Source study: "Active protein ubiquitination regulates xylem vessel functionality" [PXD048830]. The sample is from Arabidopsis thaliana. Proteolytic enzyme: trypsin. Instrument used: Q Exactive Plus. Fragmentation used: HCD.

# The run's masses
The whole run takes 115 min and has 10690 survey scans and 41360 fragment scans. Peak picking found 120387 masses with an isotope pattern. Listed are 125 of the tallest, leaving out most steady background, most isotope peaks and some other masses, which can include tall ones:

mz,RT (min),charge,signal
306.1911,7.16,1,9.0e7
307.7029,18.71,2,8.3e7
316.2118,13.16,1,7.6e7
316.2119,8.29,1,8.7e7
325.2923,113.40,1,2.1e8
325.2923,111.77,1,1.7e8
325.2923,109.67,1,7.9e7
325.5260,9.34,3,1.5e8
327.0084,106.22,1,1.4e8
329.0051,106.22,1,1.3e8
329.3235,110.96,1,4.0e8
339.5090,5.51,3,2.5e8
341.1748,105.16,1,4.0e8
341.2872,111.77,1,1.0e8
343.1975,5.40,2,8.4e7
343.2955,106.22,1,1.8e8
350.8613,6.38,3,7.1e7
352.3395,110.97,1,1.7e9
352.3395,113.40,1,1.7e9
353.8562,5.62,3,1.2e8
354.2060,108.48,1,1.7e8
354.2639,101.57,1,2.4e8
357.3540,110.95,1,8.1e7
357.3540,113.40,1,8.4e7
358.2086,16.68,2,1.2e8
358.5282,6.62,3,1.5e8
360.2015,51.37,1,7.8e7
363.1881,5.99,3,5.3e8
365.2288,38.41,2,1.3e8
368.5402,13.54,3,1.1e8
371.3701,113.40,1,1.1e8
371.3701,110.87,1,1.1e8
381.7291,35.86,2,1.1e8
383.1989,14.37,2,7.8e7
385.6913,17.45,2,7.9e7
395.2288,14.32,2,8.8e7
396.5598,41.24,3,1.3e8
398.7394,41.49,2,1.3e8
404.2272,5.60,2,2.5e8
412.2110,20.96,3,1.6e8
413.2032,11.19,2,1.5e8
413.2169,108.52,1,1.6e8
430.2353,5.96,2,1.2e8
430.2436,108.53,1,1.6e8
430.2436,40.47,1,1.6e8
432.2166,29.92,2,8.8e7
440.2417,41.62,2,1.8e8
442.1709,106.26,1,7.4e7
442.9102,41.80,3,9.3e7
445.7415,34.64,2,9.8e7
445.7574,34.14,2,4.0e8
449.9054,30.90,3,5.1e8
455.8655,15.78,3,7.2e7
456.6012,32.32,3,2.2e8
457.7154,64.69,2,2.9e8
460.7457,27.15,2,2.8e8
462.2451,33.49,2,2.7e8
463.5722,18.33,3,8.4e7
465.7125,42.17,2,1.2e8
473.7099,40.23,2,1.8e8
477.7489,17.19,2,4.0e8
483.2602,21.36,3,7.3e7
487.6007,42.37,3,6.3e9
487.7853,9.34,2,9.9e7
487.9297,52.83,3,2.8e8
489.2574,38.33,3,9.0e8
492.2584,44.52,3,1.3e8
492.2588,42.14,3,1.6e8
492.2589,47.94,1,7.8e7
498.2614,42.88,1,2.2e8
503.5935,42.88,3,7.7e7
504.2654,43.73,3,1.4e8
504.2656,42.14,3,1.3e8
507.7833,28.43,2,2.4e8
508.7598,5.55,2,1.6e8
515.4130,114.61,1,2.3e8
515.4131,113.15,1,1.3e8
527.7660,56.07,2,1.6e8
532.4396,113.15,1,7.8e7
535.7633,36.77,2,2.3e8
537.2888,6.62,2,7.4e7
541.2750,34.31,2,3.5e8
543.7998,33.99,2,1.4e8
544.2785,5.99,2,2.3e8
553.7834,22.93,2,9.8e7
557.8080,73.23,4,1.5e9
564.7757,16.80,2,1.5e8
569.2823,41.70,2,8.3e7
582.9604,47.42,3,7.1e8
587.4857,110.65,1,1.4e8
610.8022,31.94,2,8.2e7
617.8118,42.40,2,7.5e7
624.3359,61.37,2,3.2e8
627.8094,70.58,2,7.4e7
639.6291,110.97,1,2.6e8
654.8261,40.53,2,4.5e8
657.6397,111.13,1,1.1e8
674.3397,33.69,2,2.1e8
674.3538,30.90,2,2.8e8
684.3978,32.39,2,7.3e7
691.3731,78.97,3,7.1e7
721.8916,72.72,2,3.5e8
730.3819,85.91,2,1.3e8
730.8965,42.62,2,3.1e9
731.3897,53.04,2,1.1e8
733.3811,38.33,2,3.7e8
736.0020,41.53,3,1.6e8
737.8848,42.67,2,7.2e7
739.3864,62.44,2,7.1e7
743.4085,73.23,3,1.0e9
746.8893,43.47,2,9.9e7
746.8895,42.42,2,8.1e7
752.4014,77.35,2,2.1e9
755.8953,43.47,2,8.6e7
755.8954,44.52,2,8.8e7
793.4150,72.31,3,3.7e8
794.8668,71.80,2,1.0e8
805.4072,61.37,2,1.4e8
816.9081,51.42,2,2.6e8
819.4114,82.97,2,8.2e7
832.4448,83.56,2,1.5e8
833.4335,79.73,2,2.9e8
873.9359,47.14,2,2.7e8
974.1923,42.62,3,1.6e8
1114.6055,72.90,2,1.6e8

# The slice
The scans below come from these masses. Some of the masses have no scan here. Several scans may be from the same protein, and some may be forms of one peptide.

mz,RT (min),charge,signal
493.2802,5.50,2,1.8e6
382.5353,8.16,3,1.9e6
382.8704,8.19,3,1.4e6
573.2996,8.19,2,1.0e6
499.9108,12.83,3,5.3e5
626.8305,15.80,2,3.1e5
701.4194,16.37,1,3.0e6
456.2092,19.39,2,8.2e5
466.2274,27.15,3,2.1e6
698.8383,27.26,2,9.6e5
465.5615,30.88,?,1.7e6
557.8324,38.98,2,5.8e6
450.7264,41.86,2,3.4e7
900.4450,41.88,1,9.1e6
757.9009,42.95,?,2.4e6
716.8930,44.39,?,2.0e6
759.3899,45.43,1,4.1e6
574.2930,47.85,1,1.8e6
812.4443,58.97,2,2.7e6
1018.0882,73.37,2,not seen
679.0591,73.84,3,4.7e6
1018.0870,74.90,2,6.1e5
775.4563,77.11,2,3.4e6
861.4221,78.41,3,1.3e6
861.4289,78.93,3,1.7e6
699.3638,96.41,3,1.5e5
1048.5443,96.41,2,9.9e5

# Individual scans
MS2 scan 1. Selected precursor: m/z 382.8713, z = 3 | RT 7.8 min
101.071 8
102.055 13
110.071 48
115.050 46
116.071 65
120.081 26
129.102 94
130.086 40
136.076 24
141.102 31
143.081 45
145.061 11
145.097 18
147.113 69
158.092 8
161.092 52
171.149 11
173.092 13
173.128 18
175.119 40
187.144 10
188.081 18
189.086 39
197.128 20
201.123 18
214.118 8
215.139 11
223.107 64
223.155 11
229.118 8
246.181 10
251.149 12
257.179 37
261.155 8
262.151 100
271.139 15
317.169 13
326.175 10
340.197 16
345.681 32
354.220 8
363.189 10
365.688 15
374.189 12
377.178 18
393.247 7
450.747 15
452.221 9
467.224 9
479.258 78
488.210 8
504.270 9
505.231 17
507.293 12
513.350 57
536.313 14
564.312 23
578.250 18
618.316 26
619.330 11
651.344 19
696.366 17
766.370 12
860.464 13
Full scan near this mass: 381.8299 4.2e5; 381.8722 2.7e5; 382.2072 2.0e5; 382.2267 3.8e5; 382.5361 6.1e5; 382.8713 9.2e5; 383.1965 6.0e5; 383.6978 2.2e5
Plausible peptides:
* STPK(+114.04)LQDSR selected as M+1	secure
Peaks accounted for: 101.071 imm. Q, 158.092 y1-NH3, 161.092 a2, 175.119 y1, 189.086 b2, 262.151 y2, 377.178 y3, 479.258 y7²⁺, 488.210 y4-NH3, 505.231 y4, 618.316 y5, 696.366 internal PK(+114.04)LQD, 860.464 y6

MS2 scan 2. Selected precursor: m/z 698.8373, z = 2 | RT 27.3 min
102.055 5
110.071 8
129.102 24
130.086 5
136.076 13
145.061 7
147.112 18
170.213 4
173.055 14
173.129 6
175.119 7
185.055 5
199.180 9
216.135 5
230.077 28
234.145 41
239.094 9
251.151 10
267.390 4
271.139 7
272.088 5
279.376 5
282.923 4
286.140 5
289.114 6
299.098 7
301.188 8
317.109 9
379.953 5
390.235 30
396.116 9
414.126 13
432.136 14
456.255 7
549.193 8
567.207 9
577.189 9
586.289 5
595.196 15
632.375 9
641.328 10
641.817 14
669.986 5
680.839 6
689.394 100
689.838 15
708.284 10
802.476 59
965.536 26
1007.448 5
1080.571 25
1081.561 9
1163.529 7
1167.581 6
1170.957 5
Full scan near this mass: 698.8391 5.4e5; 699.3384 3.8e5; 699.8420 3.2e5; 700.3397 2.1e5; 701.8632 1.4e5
Plausible peptides:
* DGGSDYLGK(+114.04)GVSK	secure
Peaks accounted for: 129.102 y1-H2O, 130.086 y1-NH3, 136.076 imm. Y, 145.061 a2, 147.112 y1, 173.055 b2, 216.135 y2-H2O, 230.077 b3, 234.145 y2, 289.114 a4, 299.098 b4-H2O, 317.109 b4, 390.235 y4, 414.126 b5-H2O, 432.136 b5, 456.255 internal GK(+114.04)GV, 567.207 a6, 577.189 b6-H2O, 595.196 b6, 632.375 y5, 641.328 y12²⁺, 689.394 y6, 689.838 prec-H2O²⁺, 708.284 b7, 802.476 y7, 965.536 y8, 1007.448 b9, 1080.571 y9, 1163.529 b11

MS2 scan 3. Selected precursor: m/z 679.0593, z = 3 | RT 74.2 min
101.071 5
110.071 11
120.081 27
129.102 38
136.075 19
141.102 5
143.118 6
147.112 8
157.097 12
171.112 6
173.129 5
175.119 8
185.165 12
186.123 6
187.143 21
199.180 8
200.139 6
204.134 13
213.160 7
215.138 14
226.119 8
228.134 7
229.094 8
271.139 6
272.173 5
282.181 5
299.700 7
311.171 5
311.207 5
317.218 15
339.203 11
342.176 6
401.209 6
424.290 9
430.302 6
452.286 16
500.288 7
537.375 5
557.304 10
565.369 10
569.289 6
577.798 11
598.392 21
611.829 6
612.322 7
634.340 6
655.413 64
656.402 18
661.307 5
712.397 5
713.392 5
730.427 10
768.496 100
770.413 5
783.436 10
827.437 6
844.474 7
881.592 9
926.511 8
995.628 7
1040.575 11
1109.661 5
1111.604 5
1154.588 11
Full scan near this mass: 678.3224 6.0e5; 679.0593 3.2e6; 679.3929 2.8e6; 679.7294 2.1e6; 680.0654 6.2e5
Plausible peptides:
* GVSK(+114.04)AVGNVNNIIGPALIGK	secure
Peaks accounted for: 129.102 a2, 143.118 internal AV-CO, 147.112 y1, 157.097 b2, 171.112 internal AV, 186.123 y2-H2O, 200.139 internal NI-CO, 204.134 y2, 226.119 b3-H2O, 228.134 internal NI, 229.094 internal NN, 271.139 internal VGN, 282.181 internal PAL, 299.700 y6²⁺, 317.218 y3, 339.203 internal IGPA, 342.176 internal NNI, 430.302 y4, 452.286 internal PALIG, 557.304 b5, 569.289 b11-NH3²⁺, 577.798 b11²⁺, 598.392 y6, 634.340 b12²⁺, 655.413 y7, 713.392 b7, 768.496 y8, 827.437 b8, 926.511 b9, 995.628 y10, 1109.661 y11, 1154.588 b11

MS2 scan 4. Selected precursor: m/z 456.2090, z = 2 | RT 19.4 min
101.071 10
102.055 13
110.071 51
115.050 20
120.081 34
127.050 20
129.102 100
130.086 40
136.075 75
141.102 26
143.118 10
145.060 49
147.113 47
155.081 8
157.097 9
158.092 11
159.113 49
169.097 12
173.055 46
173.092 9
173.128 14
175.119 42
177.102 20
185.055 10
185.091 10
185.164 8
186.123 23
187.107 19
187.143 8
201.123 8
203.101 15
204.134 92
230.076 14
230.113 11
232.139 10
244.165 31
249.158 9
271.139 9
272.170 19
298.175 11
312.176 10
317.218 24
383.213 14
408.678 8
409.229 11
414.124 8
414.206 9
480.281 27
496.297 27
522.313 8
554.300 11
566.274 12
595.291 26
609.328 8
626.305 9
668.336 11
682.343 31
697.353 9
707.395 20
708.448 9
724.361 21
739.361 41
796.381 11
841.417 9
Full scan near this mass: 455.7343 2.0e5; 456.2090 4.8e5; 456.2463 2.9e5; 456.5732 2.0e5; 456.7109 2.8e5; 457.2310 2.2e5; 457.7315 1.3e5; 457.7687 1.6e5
Relative to scan 2, this peptide measures about 485.26 Da lighter. Shared peaks include scan 2's b2, b3 and y1. Shifted by that mass: that scan's y6 to 204.134 (y2 here), y7 to 317.218 (y3 here), y8 to 480.281 (y4 here).
Plausible peptides:
* DGGSDYLGK	secure
Peaks accounted for: 129.102 y1-H2O, 130.086 y1-NH3, 136.075 imm. Y, 145.060 a2, 147.113 y1, 173.055 b2, 186.123 y2-H2O, 187.107 y2-NH3, 204.134 y2, 230.076 b3, 317.218 y3, 414.124 b5-H2O, 480.281 y4, 682.343 y6, 739.361 y7, 796.381 y8

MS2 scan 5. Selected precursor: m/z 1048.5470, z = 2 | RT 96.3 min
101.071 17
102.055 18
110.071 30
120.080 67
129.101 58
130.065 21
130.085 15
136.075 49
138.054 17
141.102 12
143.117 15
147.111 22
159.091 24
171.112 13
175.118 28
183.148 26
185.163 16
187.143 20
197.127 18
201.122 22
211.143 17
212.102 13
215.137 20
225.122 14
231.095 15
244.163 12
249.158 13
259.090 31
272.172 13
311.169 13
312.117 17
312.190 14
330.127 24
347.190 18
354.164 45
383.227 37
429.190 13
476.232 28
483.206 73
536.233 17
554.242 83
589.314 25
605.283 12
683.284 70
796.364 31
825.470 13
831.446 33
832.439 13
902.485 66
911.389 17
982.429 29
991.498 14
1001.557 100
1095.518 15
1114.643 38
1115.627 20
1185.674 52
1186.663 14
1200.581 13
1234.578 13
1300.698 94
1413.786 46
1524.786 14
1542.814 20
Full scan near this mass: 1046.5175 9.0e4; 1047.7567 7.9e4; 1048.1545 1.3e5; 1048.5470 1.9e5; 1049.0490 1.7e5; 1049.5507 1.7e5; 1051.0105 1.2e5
Plausible peptides:
* (-17.03)-QLEEAEIDAIVAK(+114.04)IEAEK	probable
Peaks accounted for: 101.071 imm. Q, 102.055 imm. E, 129.101 y1-H2O, 130.085 y1-NH3, 143.117 internal VA-CO, 147.111 y1, 171.112 internal VA, 197.127 a2, 225.122 b2, 231.095 internal EE-CO, 259.090 internal EE, 312.117 internal EEA-H2O, 330.127 internal EEA, 347.190 y3, 354.164 b3, 476.232 y4, 483.206 b4, 536.233 b5-H2O, 554.242 b5, 589.314 y5, 683.284 b6, 796.364 b7, 831.446 y6, 902.485 y7, 911.389 b8, 982.429 b9, 1001.557 y8, 1095.518 b10, 1114.643 y9, 1185.674 y10, 1300.698 y11, 1413.786 y12, 1542.814 y13

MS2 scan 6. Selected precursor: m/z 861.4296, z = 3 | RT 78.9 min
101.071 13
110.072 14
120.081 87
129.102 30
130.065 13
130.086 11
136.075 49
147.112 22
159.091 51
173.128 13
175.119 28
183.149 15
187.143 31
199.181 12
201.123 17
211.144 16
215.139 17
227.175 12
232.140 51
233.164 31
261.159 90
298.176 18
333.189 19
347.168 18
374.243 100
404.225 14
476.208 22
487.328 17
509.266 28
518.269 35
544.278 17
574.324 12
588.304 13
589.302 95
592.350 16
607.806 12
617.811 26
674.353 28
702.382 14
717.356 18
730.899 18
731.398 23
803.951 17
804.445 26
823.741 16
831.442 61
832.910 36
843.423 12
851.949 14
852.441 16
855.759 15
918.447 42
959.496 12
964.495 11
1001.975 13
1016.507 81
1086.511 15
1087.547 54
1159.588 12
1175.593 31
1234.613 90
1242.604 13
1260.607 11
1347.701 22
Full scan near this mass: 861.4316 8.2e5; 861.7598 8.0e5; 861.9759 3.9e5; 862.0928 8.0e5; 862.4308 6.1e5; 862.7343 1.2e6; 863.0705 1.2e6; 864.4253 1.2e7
Plausible peptides:
* LPSLYQTDPSGTFSAWK(+114.04)ANATGR	secure
Peaks accounted for: 101.071 imm. Q, 120.081 imm. F, 136.075 imm. Y, 159.091 imm. W, 173.128 internal SL-CO, 175.119 y1, 183.149 a2, 201.123 internal SL, 211.144 b2, 232.140 y2, 298.176 b3, 333.189 y3, 404.225 y4, 509.266 y8²⁺, 518.269 y5, 574.324 b5, 588.304 y10²⁺, 589.302 y6, 702.382 b6, 831.442 y7, 832.910 y15²⁺, 855.759 prec-NH3³⁺, 918.447 b8, 1086.511 y19²⁺, 1175.593 y10, 1242.604 b12-H2O, 1260.607 b12

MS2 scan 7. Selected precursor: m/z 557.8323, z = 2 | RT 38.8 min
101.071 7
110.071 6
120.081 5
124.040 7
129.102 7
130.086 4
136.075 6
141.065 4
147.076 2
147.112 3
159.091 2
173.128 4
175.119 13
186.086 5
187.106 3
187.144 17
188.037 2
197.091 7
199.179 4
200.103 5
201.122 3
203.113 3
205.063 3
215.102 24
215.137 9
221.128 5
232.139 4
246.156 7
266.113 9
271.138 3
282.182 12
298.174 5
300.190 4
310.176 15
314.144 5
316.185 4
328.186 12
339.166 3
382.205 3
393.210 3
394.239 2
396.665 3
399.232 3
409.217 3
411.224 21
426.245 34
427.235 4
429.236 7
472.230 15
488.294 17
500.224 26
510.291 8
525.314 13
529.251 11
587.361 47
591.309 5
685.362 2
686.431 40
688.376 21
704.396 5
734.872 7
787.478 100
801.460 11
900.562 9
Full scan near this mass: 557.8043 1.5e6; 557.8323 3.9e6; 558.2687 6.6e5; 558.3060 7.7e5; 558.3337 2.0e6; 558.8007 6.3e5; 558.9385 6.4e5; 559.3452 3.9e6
Plausible peptides:
* (+42.01)-ATITVVK(+114.04)AR	secure
Peaks accounted for: 173.128 internal TV-CO, 175.119 y1, 187.106 a2, 187.144 internal TI-CO, 197.091 b2-H2O, 201.122 internal TV, 215.102 b2, 215.137 internal TI, 246.156 y2, 298.174 internal TIT-H2O, 300.190 a3, 310.176 b3-H2O, 316.185 internal TIT, 328.186 b3, 394.239 y6²⁺, 411.224 b4-H2O, 429.236 b4, 488.294 y3, 510.291 b5-H2O, 587.361 y4, 686.431 y5, 787.478 y6, 900.562 y7

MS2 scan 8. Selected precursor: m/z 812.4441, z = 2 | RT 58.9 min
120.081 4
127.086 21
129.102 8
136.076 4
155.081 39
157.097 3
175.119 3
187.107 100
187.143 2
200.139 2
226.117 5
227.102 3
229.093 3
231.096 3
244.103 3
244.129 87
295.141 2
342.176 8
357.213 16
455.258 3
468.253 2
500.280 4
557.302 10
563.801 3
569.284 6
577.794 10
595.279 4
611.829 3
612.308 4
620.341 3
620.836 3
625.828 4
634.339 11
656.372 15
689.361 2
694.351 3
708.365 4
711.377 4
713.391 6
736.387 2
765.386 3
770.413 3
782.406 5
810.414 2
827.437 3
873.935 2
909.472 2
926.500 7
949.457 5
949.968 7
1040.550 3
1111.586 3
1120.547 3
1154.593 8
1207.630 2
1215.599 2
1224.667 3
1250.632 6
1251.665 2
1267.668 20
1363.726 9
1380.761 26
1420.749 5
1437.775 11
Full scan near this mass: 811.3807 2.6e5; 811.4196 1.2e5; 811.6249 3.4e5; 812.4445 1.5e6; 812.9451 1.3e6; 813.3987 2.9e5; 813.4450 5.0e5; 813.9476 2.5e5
Relative to scan 3, this peptide measures about 411.28 Da lighter. Shared peaks include that scan's b2, b5, b7, b8, b9, b11, b11²⁺ and b12²⁺. Shifted by that mass: that scan's y6 to 187.107 (y2 here), y8 to 357.213 (y4 here).
Plausible peptides:
* GVSK(+114.04)AVGNVNNIIGPA	secure
Peaks accounted for: 127.086 internal GP-CO, 129.102 a2, 155.081 internal GP, 157.097 b2, 187.107 y2, 226.117 b3-H2O, 229.093 internal NN, 244.129 b3, 342.176 internal NNI, 357.213 y4, 455.258 internal NNII, 468.253 b4-H2O, 500.280 internal VSK(+114.04)A, 557.302 b5, 569.284 b11-NH3²⁺, 577.794 b11²⁺, 625.828 b12-NH3²⁺, 634.339 b12²⁺, 656.372 b6, 713.391 b7, 810.414 b8-NH3, 827.437 b8, 909.472 b9-NH3, 926.500 b9, 1040.550 b10, 1154.593 b11, 1250.632 b12-NH3, 1267.668 b12, 1363.726 b13-NH3, 1380.761 b13, 1420.749 b14-NH3, 1437.775 b14

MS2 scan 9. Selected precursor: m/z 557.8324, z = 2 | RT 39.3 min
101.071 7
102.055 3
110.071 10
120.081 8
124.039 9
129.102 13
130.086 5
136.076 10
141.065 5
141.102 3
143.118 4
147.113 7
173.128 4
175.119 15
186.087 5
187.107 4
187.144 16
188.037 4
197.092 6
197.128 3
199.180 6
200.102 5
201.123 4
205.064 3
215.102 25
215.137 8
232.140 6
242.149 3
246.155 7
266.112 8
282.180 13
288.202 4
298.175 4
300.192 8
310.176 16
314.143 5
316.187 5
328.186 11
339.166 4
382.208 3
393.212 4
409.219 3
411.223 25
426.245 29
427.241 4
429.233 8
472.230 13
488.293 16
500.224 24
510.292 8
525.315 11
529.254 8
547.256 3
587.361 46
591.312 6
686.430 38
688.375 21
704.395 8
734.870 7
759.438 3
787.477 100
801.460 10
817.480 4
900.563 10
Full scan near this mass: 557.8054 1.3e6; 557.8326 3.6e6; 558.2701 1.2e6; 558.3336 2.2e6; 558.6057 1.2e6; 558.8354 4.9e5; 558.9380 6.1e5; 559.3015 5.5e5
Same precursor as scan 7. The peaks in common include scan 7's b4, y1, y2, y3, y4, y5, y6 and y7.
Plausible peptides:
* (+42.01)-ATITVVK(+114.04)AR	secure
Peaks accounted for: 173.128 internal TV-CO, 175.119 y1, 187.107 a2, 187.144 internal TI-CO, 197.092 b2-H2O, 197.128 internal TI-H2O, 201.123 internal TV, 215.102 b2, 215.137 internal TI, 246.155 y2, 298.175 internal TIT-H2O, 300.192 a3, 310.176 b3-H2O, 316.187 internal TIT, 328.186 b3, 411.223 b4-H2O, 429.233 b4, 488.293 y3, 510.292 b5-H2O, 587.361 y4, 686.430 y5, 787.477 y6, 900.563 y7

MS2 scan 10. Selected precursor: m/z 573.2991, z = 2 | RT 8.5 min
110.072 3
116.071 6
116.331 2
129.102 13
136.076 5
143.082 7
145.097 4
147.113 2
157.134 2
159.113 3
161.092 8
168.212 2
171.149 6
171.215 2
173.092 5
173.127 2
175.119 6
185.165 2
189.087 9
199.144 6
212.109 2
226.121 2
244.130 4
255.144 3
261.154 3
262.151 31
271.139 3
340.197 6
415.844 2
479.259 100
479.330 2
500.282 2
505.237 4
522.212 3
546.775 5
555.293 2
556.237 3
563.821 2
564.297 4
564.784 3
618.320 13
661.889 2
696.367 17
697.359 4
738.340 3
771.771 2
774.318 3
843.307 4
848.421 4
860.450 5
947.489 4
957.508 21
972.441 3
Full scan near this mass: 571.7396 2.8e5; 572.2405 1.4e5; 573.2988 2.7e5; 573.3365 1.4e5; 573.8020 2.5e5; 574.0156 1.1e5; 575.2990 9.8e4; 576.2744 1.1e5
Plausible peptides:
* STPK(+114.04)LQDSR	secure
Peaks accounted for: 161.092 a2, 175.119 y1, 189.087 b2, 262.151 y2, 340.197 internal PK(+114.04), 479.259 y7²⁺, 505.237 y4, 564.297 prec-H2O²⁺, 564.784 prec-NH3²⁺, 618.320 y5, 696.367 internal PK(+114.04)LQD, 957.508 y7

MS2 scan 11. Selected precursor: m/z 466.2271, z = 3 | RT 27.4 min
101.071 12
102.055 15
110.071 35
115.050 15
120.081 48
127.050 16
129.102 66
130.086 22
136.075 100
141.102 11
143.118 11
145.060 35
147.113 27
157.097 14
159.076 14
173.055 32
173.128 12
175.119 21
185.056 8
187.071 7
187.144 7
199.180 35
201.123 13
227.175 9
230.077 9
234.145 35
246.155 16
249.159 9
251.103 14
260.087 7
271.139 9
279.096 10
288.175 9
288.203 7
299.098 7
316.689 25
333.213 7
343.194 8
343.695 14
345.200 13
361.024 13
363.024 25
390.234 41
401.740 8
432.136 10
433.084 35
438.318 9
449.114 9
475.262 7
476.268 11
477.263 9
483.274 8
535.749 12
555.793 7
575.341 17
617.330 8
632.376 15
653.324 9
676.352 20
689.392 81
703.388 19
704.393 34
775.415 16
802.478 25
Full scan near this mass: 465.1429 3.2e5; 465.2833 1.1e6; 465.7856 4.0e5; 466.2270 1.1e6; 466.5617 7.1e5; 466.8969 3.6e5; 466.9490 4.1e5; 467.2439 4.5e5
The same neutral mass as scan 2, in a different charge state and at about the same time. Shared peaks include scan 2's b3, b5, y1, y2, y4, y5, y6 and y7.
Plausible peptides:
* DGGSDYLGK(+114.04)GVSK	secure
Peaks accounted for: 115.050 internal GG, 129.102 y1-H2O, 130.086 y1-NH3, 136.075 imm. Y, 145.060 a2, 147.113 y1, 157.097 internal GV, 173.055 b2, 230.077 b3, 234.145 y2, 251.103 internal DY-CO, 260.087 internal GSD, 279.096 internal DY, 299.098 b4-H2O, 316.689 y5²⁺, 333.213 y3, 345.200 y6²⁺, 390.234 y4, 401.740 y7²⁺, 432.136 b5, 483.274 y8²⁺, 632.376 y5, 689.392 y6, 802.478 y7

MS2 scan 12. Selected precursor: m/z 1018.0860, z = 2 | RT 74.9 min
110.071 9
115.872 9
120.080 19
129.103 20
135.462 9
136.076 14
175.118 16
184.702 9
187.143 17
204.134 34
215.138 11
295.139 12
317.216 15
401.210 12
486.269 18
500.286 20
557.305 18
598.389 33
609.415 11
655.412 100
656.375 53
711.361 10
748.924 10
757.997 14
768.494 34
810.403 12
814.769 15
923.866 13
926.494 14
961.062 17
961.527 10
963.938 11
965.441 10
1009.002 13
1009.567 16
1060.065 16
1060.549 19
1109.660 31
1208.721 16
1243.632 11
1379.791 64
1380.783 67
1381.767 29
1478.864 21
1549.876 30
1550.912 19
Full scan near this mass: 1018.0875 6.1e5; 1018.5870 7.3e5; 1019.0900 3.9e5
Same neutral mass as scan 3, in a different charge state. Recurring here: scan 3's b5, b9, y2, y3, y6, y7, y8 and y11.
Plausible peptides:
* GVSK(+114.04)AVGNVNNIIGPALIGK	secure
Peaks accounted for: 129.103 a2, 204.134 y2, 317.216 y3, 401.210 internal SK(+114.04)A, 486.269 b4, 557.305 b5, 598.389 y6, 655.412 y7, 656.375 b6, 768.494 y8, 810.403 b8-NH3, 926.494 b9, 1009.567 prec-NH3²⁺, 1109.660 y11, 1208.721 y12, 1379.791 y14, 1380.783 y14+i, 1478.864 y15, 1549.876 y16

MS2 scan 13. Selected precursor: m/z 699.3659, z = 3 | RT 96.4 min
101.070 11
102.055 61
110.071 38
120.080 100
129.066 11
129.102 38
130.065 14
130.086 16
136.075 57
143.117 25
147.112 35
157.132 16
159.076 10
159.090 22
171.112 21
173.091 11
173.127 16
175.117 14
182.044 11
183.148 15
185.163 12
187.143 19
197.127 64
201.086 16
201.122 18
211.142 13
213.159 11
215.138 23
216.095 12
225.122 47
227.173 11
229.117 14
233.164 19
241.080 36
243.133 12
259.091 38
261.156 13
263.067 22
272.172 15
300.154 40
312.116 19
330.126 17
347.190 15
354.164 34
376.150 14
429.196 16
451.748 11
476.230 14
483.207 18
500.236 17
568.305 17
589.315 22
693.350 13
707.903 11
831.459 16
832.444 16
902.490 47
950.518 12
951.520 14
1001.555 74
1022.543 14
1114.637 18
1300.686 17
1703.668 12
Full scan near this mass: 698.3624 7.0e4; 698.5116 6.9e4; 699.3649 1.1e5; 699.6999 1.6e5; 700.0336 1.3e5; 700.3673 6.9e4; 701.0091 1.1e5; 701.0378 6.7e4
Same neutral mass as scan 5, at another charge and at about the same time. Shared peaks include that scan's y1, y3, y4, y5, y6, y7, y8 and y9.
Plausible peptides:
* (-17.03)-QLEEAEIDAIVAK(+114.04)IEAEK	secure
Peaks accounted for: 101.070 imm. Q, 102.055 imm. E, 129.102 y1-H2O, 130.065 y2-NH3²⁺, 130.086 y1-NH3, 147.112 y1, 197.127 a2, 225.122 b2, 300.154 internal IDA, 312.116 internal EEA-H2O, 330.126 internal EEA, 347.190 y3, 354.164 b3, 429.196 internal AEID, 451.748 y7²⁺, 476.230 y4, 483.207 b4, 589.315 y5, 693.350 prec-H2O³⁺, 831.459 y6, 902.490 y7, 1001.555 y8, 1114.637 y9

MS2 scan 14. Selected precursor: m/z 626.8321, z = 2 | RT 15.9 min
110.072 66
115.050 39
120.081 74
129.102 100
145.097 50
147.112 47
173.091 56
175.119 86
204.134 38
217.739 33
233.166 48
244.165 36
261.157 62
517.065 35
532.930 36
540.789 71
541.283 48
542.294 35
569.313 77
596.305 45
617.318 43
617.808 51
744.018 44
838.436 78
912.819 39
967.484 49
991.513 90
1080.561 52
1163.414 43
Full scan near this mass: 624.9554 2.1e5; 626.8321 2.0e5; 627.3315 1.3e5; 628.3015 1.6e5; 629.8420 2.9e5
Plausible peptides:
* TAIEK(+114.04)AGYTGK	probable
Peaks accounted for: 129.102 y1-H2O, 145.097 a2, 147.112 y1, 173.091 b2, 204.134 y2, 540.789 y9²⁺, 596.305 y6, 838.436 y7, 967.484 y8, 1080.561 y9

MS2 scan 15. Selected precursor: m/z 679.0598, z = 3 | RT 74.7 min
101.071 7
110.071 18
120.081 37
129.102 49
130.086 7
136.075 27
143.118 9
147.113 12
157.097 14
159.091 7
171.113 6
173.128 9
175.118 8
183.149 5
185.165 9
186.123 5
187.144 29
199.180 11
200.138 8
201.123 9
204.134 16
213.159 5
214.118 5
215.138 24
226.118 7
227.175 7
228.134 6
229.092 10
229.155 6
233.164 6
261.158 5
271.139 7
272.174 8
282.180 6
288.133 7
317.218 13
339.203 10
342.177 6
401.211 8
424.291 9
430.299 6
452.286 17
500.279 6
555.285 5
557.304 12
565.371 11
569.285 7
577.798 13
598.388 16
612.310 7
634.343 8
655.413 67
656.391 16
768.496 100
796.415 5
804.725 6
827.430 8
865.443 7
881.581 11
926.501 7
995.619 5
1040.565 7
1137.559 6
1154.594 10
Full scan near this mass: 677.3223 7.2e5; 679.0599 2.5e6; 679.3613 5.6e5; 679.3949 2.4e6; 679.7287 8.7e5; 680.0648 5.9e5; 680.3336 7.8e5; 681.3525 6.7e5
Same neutral mass as scan 12, at another charge and at about the same time. Recurring here: that scan's b5, b9, y2, y3, y6, y7 and y8.
Plausible peptides:
* GVSK(+114.04)AVGNVNNIIGPALIGK	secure
Peaks accounted for: 129.102 a2, 130.086 y1-NH3, 143.118 internal AV-CO, 147.113 y1, 157.097 b2, 171.113 internal AV, 186.123 y2-H2O, 199.180 internal II-CO, 200.138 internal NI-CO, 204.134 y2, 214.118 internal NV, 226.118 b3-H2O, 227.175 internal II, 228.134 internal NI, 229.092 internal NN, 271.139 internal VGN, 282.180 internal PAL, 317.218 y3, 339.203 internal IGPA, 342.177 internal NNI, 401.211 internal SK(+114.04)A, 430.299 y4, 452.286 internal PALIG, 500.279 internal VSK(+114.04)A, 557.304 b5, 569.285 b11-NH3²⁺, 577.798 b11²⁺, 598.388 y6, 634.343 b12²⁺, 655.413 y7, 768.496 y8, 827.430 b8, 881.581 y9, 926.501 b9, 995.619 y10, 1137.559 b11-NH3, 1154.594 b11

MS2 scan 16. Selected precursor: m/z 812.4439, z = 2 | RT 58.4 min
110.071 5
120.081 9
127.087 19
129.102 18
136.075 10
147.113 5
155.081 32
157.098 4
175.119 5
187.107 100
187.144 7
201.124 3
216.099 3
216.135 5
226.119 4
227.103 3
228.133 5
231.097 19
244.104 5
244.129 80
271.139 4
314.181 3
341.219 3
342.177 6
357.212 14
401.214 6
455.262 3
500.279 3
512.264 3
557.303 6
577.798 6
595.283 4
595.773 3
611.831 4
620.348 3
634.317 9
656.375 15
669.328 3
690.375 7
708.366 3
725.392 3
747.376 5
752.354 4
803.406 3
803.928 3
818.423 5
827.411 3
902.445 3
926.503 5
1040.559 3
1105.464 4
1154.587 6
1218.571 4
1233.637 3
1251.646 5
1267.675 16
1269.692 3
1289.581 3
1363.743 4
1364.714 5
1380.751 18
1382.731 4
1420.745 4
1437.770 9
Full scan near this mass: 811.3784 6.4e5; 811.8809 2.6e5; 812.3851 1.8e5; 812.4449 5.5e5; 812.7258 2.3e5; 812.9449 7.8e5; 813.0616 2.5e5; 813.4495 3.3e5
The same precursor as scan 8. Shared peaks include scan 8's b9, b11, b11²⁺, b12, b13, b14, y2 and y4.
Plausible peptides:
* GVSK(+114.04)AVGNVNNIIGPA	secure
Peaks accounted for: 127.087 internal GP-CO, 129.102 a2, 155.081 internal GP, 157.098 b2, 187.107 y2, 216.135 a3, 226.119 b3-H2O, 228.133 internal NI, 244.129 b3, 271.139 internal VGN, 314.181 internal K(+114.04)A, 341.219 internal NII, 342.177 internal NNI, 357.212 y4, 401.214 internal SK(+114.04)A, 455.262 internal NNII, 500.279 internal VSK(+114.04)A, 512.264 b10-NH3²⁺, 557.303 b5, 577.798 b11²⁺, 656.375 b6, 725.392 y14-H2O²⁺, 803.928 prec-NH3²⁺, 926.503 b9, 1154.587 b11, 1267.675 b12, 1363.743 b13-NH3, 1380.751 b13, 1420.745 b14-NH3, 1437.770 b14

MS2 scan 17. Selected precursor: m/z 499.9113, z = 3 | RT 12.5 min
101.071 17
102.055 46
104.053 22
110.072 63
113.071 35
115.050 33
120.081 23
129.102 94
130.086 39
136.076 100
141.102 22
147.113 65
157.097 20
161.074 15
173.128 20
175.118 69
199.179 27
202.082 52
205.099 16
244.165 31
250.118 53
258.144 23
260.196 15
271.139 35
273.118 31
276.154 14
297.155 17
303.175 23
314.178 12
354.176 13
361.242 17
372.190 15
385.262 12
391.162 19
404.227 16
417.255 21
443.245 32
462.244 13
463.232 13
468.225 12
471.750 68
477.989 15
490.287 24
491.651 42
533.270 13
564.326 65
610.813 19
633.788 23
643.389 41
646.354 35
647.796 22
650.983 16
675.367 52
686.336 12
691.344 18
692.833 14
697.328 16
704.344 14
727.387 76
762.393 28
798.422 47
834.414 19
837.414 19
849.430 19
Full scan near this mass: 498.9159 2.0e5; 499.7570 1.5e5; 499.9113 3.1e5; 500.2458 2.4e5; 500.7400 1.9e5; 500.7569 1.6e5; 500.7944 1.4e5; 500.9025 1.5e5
Plausible peptides:
* NYK(+114.04)ESSGQETIK	secure
Peaks accounted for: 101.071 imm. Q, 102.055 imm. E, 129.102 y1-H2O, 130.086 y1-NH3, 136.076 imm. Y, 147.113 y1, 250.118 a2, 260.196 y2, 273.118 internal SGQ, 361.242 y3, 490.287 y4, 610.813 y10²⁺, 675.367 y6, 762.393 y7, 849.430 y8

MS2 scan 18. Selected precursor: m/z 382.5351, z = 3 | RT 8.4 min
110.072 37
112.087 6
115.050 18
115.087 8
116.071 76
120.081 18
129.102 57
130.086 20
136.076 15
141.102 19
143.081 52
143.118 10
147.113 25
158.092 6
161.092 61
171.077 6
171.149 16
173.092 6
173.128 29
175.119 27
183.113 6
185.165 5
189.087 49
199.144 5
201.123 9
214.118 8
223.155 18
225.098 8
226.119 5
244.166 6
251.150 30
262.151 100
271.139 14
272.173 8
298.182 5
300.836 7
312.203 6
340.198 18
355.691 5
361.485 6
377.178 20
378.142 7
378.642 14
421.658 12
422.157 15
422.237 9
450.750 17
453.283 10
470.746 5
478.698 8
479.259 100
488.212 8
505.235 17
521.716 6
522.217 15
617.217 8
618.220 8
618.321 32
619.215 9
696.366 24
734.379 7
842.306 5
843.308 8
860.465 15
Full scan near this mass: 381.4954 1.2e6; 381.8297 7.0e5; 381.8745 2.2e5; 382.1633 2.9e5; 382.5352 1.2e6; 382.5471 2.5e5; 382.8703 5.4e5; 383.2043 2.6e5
The same neutral mass as scan 10, at another charge and at about the same time. Recurring here: that scan's b2, y1, y2, y4, y5 and y7²⁺.
Plausible peptides:
* STPK(+114.04)LQDSR	secure
Peaks accounted for: 112.087 imm. R-NH3, 158.092 y1-NH3, 161.092 a2, 171.077 b2-H2O, 175.119 y1, 189.087 b2, 262.151 y2, 377.178 y3, 453.283 internal PK(+114.04)L, 470.746 y7-NH3²⁺, 479.259 y7²⁺, 488.212 y4-NH3, 505.235 y4, 618.321 y5, 696.366 internal PK(+114.04)LQD, 860.465 y6

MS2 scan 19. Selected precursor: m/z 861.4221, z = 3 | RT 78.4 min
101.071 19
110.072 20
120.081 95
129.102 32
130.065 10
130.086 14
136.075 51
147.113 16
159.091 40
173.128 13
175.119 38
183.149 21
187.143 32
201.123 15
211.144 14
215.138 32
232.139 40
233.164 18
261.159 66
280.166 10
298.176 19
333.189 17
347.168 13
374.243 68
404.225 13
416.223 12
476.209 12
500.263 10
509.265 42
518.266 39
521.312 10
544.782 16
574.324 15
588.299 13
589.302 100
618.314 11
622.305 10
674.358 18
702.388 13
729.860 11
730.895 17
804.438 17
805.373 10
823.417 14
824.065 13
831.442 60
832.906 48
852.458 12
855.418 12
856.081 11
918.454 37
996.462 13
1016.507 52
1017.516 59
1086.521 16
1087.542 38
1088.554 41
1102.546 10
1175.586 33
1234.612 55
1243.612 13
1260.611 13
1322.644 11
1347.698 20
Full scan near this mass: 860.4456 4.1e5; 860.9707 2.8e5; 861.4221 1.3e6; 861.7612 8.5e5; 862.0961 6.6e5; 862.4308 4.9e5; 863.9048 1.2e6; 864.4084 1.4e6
The same precursor as scan 6. Shared peaks include that scan's y5, y6, y7, y8²⁺, y10, y10²⁺, y15²⁺ and y19²⁺.
Plausible peptides:
* LPSLYQTDPSGTFSAWK(+114.04)ANATGR	secure
Peaks accounted for: 101.071 imm. Q, 120.081 imm. F, 136.075 imm. Y, 159.091 imm. W, 173.128 internal SL-CO, 175.119 y1, 183.149 a2, 201.123 internal SL, 211.144 b2, 232.139 y2, 280.166 b3-H2O, 298.176 b3, 333.189 y3, 404.225 y4, 416.223 y7²⁺, 500.263 y5-H2O, 509.265 y8²⁺, 518.266 y5, 544.782 y9²⁺, 574.324 b5, 588.299 y10²⁺, 589.302 y6, 702.388 b6, 831.442 y7, 832.906 y15²⁺, 855.418 prec-H2O³⁺, 918.454 b8, 996.462 y18-NH3²⁺, 1017.516 y8, 1086.521 y19²⁺, 1088.554 y9, 1102.546 b10, 1175.586 y10, 1260.611 b12, 1322.644 y11

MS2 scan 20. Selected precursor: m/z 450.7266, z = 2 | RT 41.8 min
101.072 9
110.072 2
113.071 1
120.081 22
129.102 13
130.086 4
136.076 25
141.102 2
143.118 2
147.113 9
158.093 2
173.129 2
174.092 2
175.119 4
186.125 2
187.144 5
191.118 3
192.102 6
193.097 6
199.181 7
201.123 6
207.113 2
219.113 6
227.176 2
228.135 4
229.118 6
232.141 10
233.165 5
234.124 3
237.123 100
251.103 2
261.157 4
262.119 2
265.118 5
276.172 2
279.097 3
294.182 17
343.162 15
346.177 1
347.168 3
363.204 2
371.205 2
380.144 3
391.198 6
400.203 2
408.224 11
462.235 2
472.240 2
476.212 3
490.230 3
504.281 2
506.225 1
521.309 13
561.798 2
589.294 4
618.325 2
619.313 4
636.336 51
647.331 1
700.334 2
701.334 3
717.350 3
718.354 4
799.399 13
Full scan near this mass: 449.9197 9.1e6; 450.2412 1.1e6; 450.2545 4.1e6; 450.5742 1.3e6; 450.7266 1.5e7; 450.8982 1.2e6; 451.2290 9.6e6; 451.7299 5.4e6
Plausible peptides:
* TYDLNFK	probable
Peaks accounted for: 120.081 imm. F, 129.102 y1-H2O, 130.086 y1-NH3, 136.076 imm. Y, 147.113 y1, 201.123 internal DL-CO, 228.135 internal LN, 229.118 internal DL, 234.124 internal NF-CO, 237.123 a2, 251.103 internal YD-CO, 261.157 y4²⁺, 262.119 internal NF, 265.118 b2, 276.172 y2-H2O, 279.097 internal YD, 294.182 y2, 343.162 internal DLN, 380.144 b3, 391.198 y3-NH3, 400.203 y6²⁺, 408.224 y3, 490.230 internal DLNF, 504.281 y4-NH3, 506.225 internal YDLN, 521.309 y4, 618.325 y5-H2O, 619.313 y5-NH3, 636.336 y5, 799.399 y6
Apparently also in the isolation window: LIFAGKQLEDGR (3+), giving 175.119 y1, 227.176 b2, 232.141 y2, 347.168 y3, 476.212 y4, 589.294 y5, 717.350 y6

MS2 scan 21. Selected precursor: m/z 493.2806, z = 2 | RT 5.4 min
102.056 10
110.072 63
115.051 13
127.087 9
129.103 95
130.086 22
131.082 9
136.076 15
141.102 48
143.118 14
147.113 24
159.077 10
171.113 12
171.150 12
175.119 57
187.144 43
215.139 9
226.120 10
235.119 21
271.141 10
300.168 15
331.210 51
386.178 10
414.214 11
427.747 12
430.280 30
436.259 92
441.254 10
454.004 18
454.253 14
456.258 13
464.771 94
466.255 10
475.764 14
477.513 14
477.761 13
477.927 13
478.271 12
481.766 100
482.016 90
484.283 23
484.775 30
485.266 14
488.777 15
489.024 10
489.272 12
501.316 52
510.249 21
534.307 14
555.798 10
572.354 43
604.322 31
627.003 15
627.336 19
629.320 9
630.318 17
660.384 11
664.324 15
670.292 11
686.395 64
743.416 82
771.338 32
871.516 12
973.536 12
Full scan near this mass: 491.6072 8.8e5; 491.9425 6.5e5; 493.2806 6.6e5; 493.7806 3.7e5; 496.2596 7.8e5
Plausible peptides:
* K(+114.04)GNAAVGVR	secure
Peaks accounted for: 175.119 y1, 300.168 b2, 331.210 y3, 414.214 b3, 430.280 y4, 484.775 prec-NH3²⁺, 501.316 y5, 572.354 y6, 686.395 y7, 743.416 y8

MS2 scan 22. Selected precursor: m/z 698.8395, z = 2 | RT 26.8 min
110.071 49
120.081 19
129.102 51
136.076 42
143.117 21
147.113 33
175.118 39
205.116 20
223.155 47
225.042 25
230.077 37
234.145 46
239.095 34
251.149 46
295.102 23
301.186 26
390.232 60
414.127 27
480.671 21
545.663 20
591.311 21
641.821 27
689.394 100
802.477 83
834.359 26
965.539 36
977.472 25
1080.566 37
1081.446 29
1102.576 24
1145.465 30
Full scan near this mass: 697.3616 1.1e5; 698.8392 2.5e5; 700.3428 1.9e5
The same precursor as scan 2. Recurring here: scan 2's b3, y1, y2, y4, y6, y7, y8 and y9.
Plausible peptides:
* DGGSDYLGK(+114.04)GVSK	secure
Peaks accounted for: 129.102 y1-H2O, 136.076 imm. Y, 147.113 y1, 230.077 b3, 234.145 y2, 390.232 y4, 414.127 b5-H2O, 689.394 y6, 802.477 y7, 965.539 y8, 1080.566 y9

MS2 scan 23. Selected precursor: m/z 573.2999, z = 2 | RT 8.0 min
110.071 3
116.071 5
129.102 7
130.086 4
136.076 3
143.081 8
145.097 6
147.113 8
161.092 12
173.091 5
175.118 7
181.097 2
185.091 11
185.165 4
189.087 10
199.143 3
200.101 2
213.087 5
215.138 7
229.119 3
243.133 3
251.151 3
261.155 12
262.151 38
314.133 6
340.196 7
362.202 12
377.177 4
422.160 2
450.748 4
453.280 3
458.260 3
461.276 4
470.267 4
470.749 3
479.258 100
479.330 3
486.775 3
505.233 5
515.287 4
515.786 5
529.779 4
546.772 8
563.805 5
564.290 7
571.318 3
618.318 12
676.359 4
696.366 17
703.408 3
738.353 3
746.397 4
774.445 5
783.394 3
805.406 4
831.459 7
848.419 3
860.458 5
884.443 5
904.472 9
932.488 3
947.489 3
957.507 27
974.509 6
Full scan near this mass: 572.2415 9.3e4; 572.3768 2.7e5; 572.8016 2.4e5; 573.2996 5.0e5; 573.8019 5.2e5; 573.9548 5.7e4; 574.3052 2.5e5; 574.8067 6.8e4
The same precursor as scan 10. Shared peaks include scan 10's b2, y1, y2, y4, y5, y7 and y7²⁺.
Plausible peptides:
* STPK(+114.04)LQDSR	secure
Peaks accounted for: 161.092 a2, 175.118 y1, 189.087 b2, 262.151 y2, 340.196 internal PK(+114.04), 377.177 y3, 453.280 internal PK(+114.04)L, 470.749 y7-NH3²⁺, 479.258 y7²⁺, 505.233 y4, 529.779 y8²⁺, 564.290 prec-H2O²⁺, 618.318 y5, 696.366 internal PK(+114.04)LQD, 783.394 internal PK(+114.04)LQDS, 860.458 y6, 884.443 b7, 957.507 y7

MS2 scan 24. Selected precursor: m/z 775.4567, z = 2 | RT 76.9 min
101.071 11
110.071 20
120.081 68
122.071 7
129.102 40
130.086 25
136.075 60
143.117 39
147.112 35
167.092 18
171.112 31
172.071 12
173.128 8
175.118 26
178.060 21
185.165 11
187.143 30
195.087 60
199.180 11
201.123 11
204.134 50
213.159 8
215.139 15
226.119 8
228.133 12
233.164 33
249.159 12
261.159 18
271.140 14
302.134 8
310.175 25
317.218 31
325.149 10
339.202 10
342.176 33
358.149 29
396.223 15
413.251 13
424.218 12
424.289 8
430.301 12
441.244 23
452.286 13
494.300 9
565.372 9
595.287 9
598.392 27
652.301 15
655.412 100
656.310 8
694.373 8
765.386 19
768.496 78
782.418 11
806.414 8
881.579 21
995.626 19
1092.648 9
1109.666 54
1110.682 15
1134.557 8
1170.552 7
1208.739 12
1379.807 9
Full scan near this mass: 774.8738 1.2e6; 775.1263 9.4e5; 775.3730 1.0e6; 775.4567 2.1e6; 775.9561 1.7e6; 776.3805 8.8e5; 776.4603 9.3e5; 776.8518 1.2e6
Compared with scan 3, the neutral mass is about 485.26 Da lighter. Shared peaks include that scan's y2, y3, y4, y6, y7, y8, y10 and y11. Moved by the same mass: that scan's b7 to 228.133 (b3 here), b8 to 342.176 (b4 here), b9 to 441.244 (b5 here).
Plausible peptides:
* AVGNVNNIIGPALIGK	secure
Peaks accounted for: 129.102 y1-H2O, 130.086 y1-NH3, 143.117 a2, 147.112 y1, 171.112 b2, 172.071 internal GN, 204.134 y2, 226.119 internal GPA, 228.133 b3, 271.140 internal VGN, 317.218 y3, 325.149 b4-NH3, 339.202 internal IGPA, 342.176 b4, 413.251 a5, 424.218 b5-NH3, 430.301 y4, 441.244 b5, 452.286 internal PALIG, 598.392 y6, 652.301 b7-NH3, 655.412 y7, 765.386 b8-NH3, 768.496 y8, 782.418 b8, 881.579 y9, 995.626 y10, 1092.648 y11-NH3, 1109.666 y11, 1208.739 y12, 1379.807 y14

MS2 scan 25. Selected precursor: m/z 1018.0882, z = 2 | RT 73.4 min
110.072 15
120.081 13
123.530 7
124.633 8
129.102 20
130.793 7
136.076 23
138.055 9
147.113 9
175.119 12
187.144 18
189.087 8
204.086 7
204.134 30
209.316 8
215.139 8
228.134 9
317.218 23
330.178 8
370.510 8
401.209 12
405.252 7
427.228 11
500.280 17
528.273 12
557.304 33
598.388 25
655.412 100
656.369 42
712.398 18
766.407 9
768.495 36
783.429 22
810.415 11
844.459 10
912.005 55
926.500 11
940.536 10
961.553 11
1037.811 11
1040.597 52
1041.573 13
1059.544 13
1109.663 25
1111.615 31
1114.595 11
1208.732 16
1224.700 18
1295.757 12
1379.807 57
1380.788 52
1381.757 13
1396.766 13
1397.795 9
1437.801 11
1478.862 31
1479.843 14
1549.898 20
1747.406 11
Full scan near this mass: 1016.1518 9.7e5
Same neutral mass as scan 15, in a different charge state. Recurring here: that scan's b5, b9, y1, y2, y3, y6, y7 and y8.
Plausible peptides:
* GVSK(+114.04)AVGNVNNIIGPALIGK	secure
Peaks accounted for: 129.102 a2, 147.113 y1, 204.134 y2, 228.134 internal NI, 317.218 y3, 330.178 internal SK(+114.04), 500.280 internal VSK(+114.04)A, 557.304 b5, 598.388 y6, 655.412 y7, 656.369 b6, 768.495 y8, 810.415 b8-NH3, 926.500 b9, 1109.663 y11, 1208.732 y12, 1379.807 y14, 1478.862 y15, 1549.898 y16

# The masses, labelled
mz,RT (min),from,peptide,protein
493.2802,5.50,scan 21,K(+114.04)GNAAVGVR,PAD2 (or a close relative)
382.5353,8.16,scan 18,STPK(+114.04)LQDSR,PAD2 (or a close relative)
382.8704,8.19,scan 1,STPK(+114.04)LQDSR selected as M+1,PAD2 (or a close relative)
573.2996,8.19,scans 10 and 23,STPK(+114.04)LQDSR,PAD2 (or a close relative)
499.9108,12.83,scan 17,NYK(+114.04)ESSGQETIK,PAD2
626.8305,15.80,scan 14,TAIEK(+114.04)AGYTGK,ENO2
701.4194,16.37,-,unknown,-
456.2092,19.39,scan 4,DGGSDYLGK,ENO2
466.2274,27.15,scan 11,DGGSDYLGK(+114.04)GVSK,ENO2
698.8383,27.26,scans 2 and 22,DGGSDYLGK(+114.04)GVSK,ENO2
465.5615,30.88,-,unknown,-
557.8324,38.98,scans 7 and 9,(+42.01)-ATITVVK(+114.04)AR,ENO2
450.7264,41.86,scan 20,TYDLNFK,ENO2
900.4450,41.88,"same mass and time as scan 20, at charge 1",TYDLNFK,ENO2
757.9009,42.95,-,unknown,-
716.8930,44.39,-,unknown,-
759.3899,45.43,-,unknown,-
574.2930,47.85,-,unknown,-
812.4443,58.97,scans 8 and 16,GVSK(+114.04)AVGNVNNIIGPA,ENO2
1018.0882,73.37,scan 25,GVSK(+114.04)AVGNVNNIIGPALIGK,ENO2
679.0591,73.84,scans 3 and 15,GVSK(+114.04)AVGNVNNIIGPALIGK,ENO2
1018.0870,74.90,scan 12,GVSK(+114.04)AVGNVNNIIGPALIGK,ENO2
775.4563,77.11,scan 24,AVGNVNNIIGPALIGK,ENO2
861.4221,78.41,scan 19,LPSLYQTDPSGTFSAWK(+114.04)ANATGR,PAD2
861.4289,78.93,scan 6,LPSLYQTDPSGTFSAWK(+114.04)ANATGR,PAD2
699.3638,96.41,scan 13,(-17.03)-QLEEAEIDAIVAK(+114.04)IEAEK,PAD2
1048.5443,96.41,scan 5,(-17.03)-QLEEAEIDAIVAK(+114.04)IEAEK,PAD2

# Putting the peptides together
- Scans 1, 5, 6, 10, 13, 17, 18, 19, 21 and 23: 5 peptides of Proteasome subunit alpha type-7-B (PAD2, O24616). These scans cover residues 29-37, 50-58, 143-165, 177-188 and 219-236 of its 250 residues. 2 of the peptides could also come from a close relative.
- Scans 2, 3, 4, 7, 8, 9, 11, 12, 14, 15, 16, 20, 22, 24 and 25: 8 peptides of Bifunctional enolase 2/transcriptional activator (ENO2, P25696). These scans cover residues 2-10, 53-81, 234-244 and 262-268 of its 444 residues.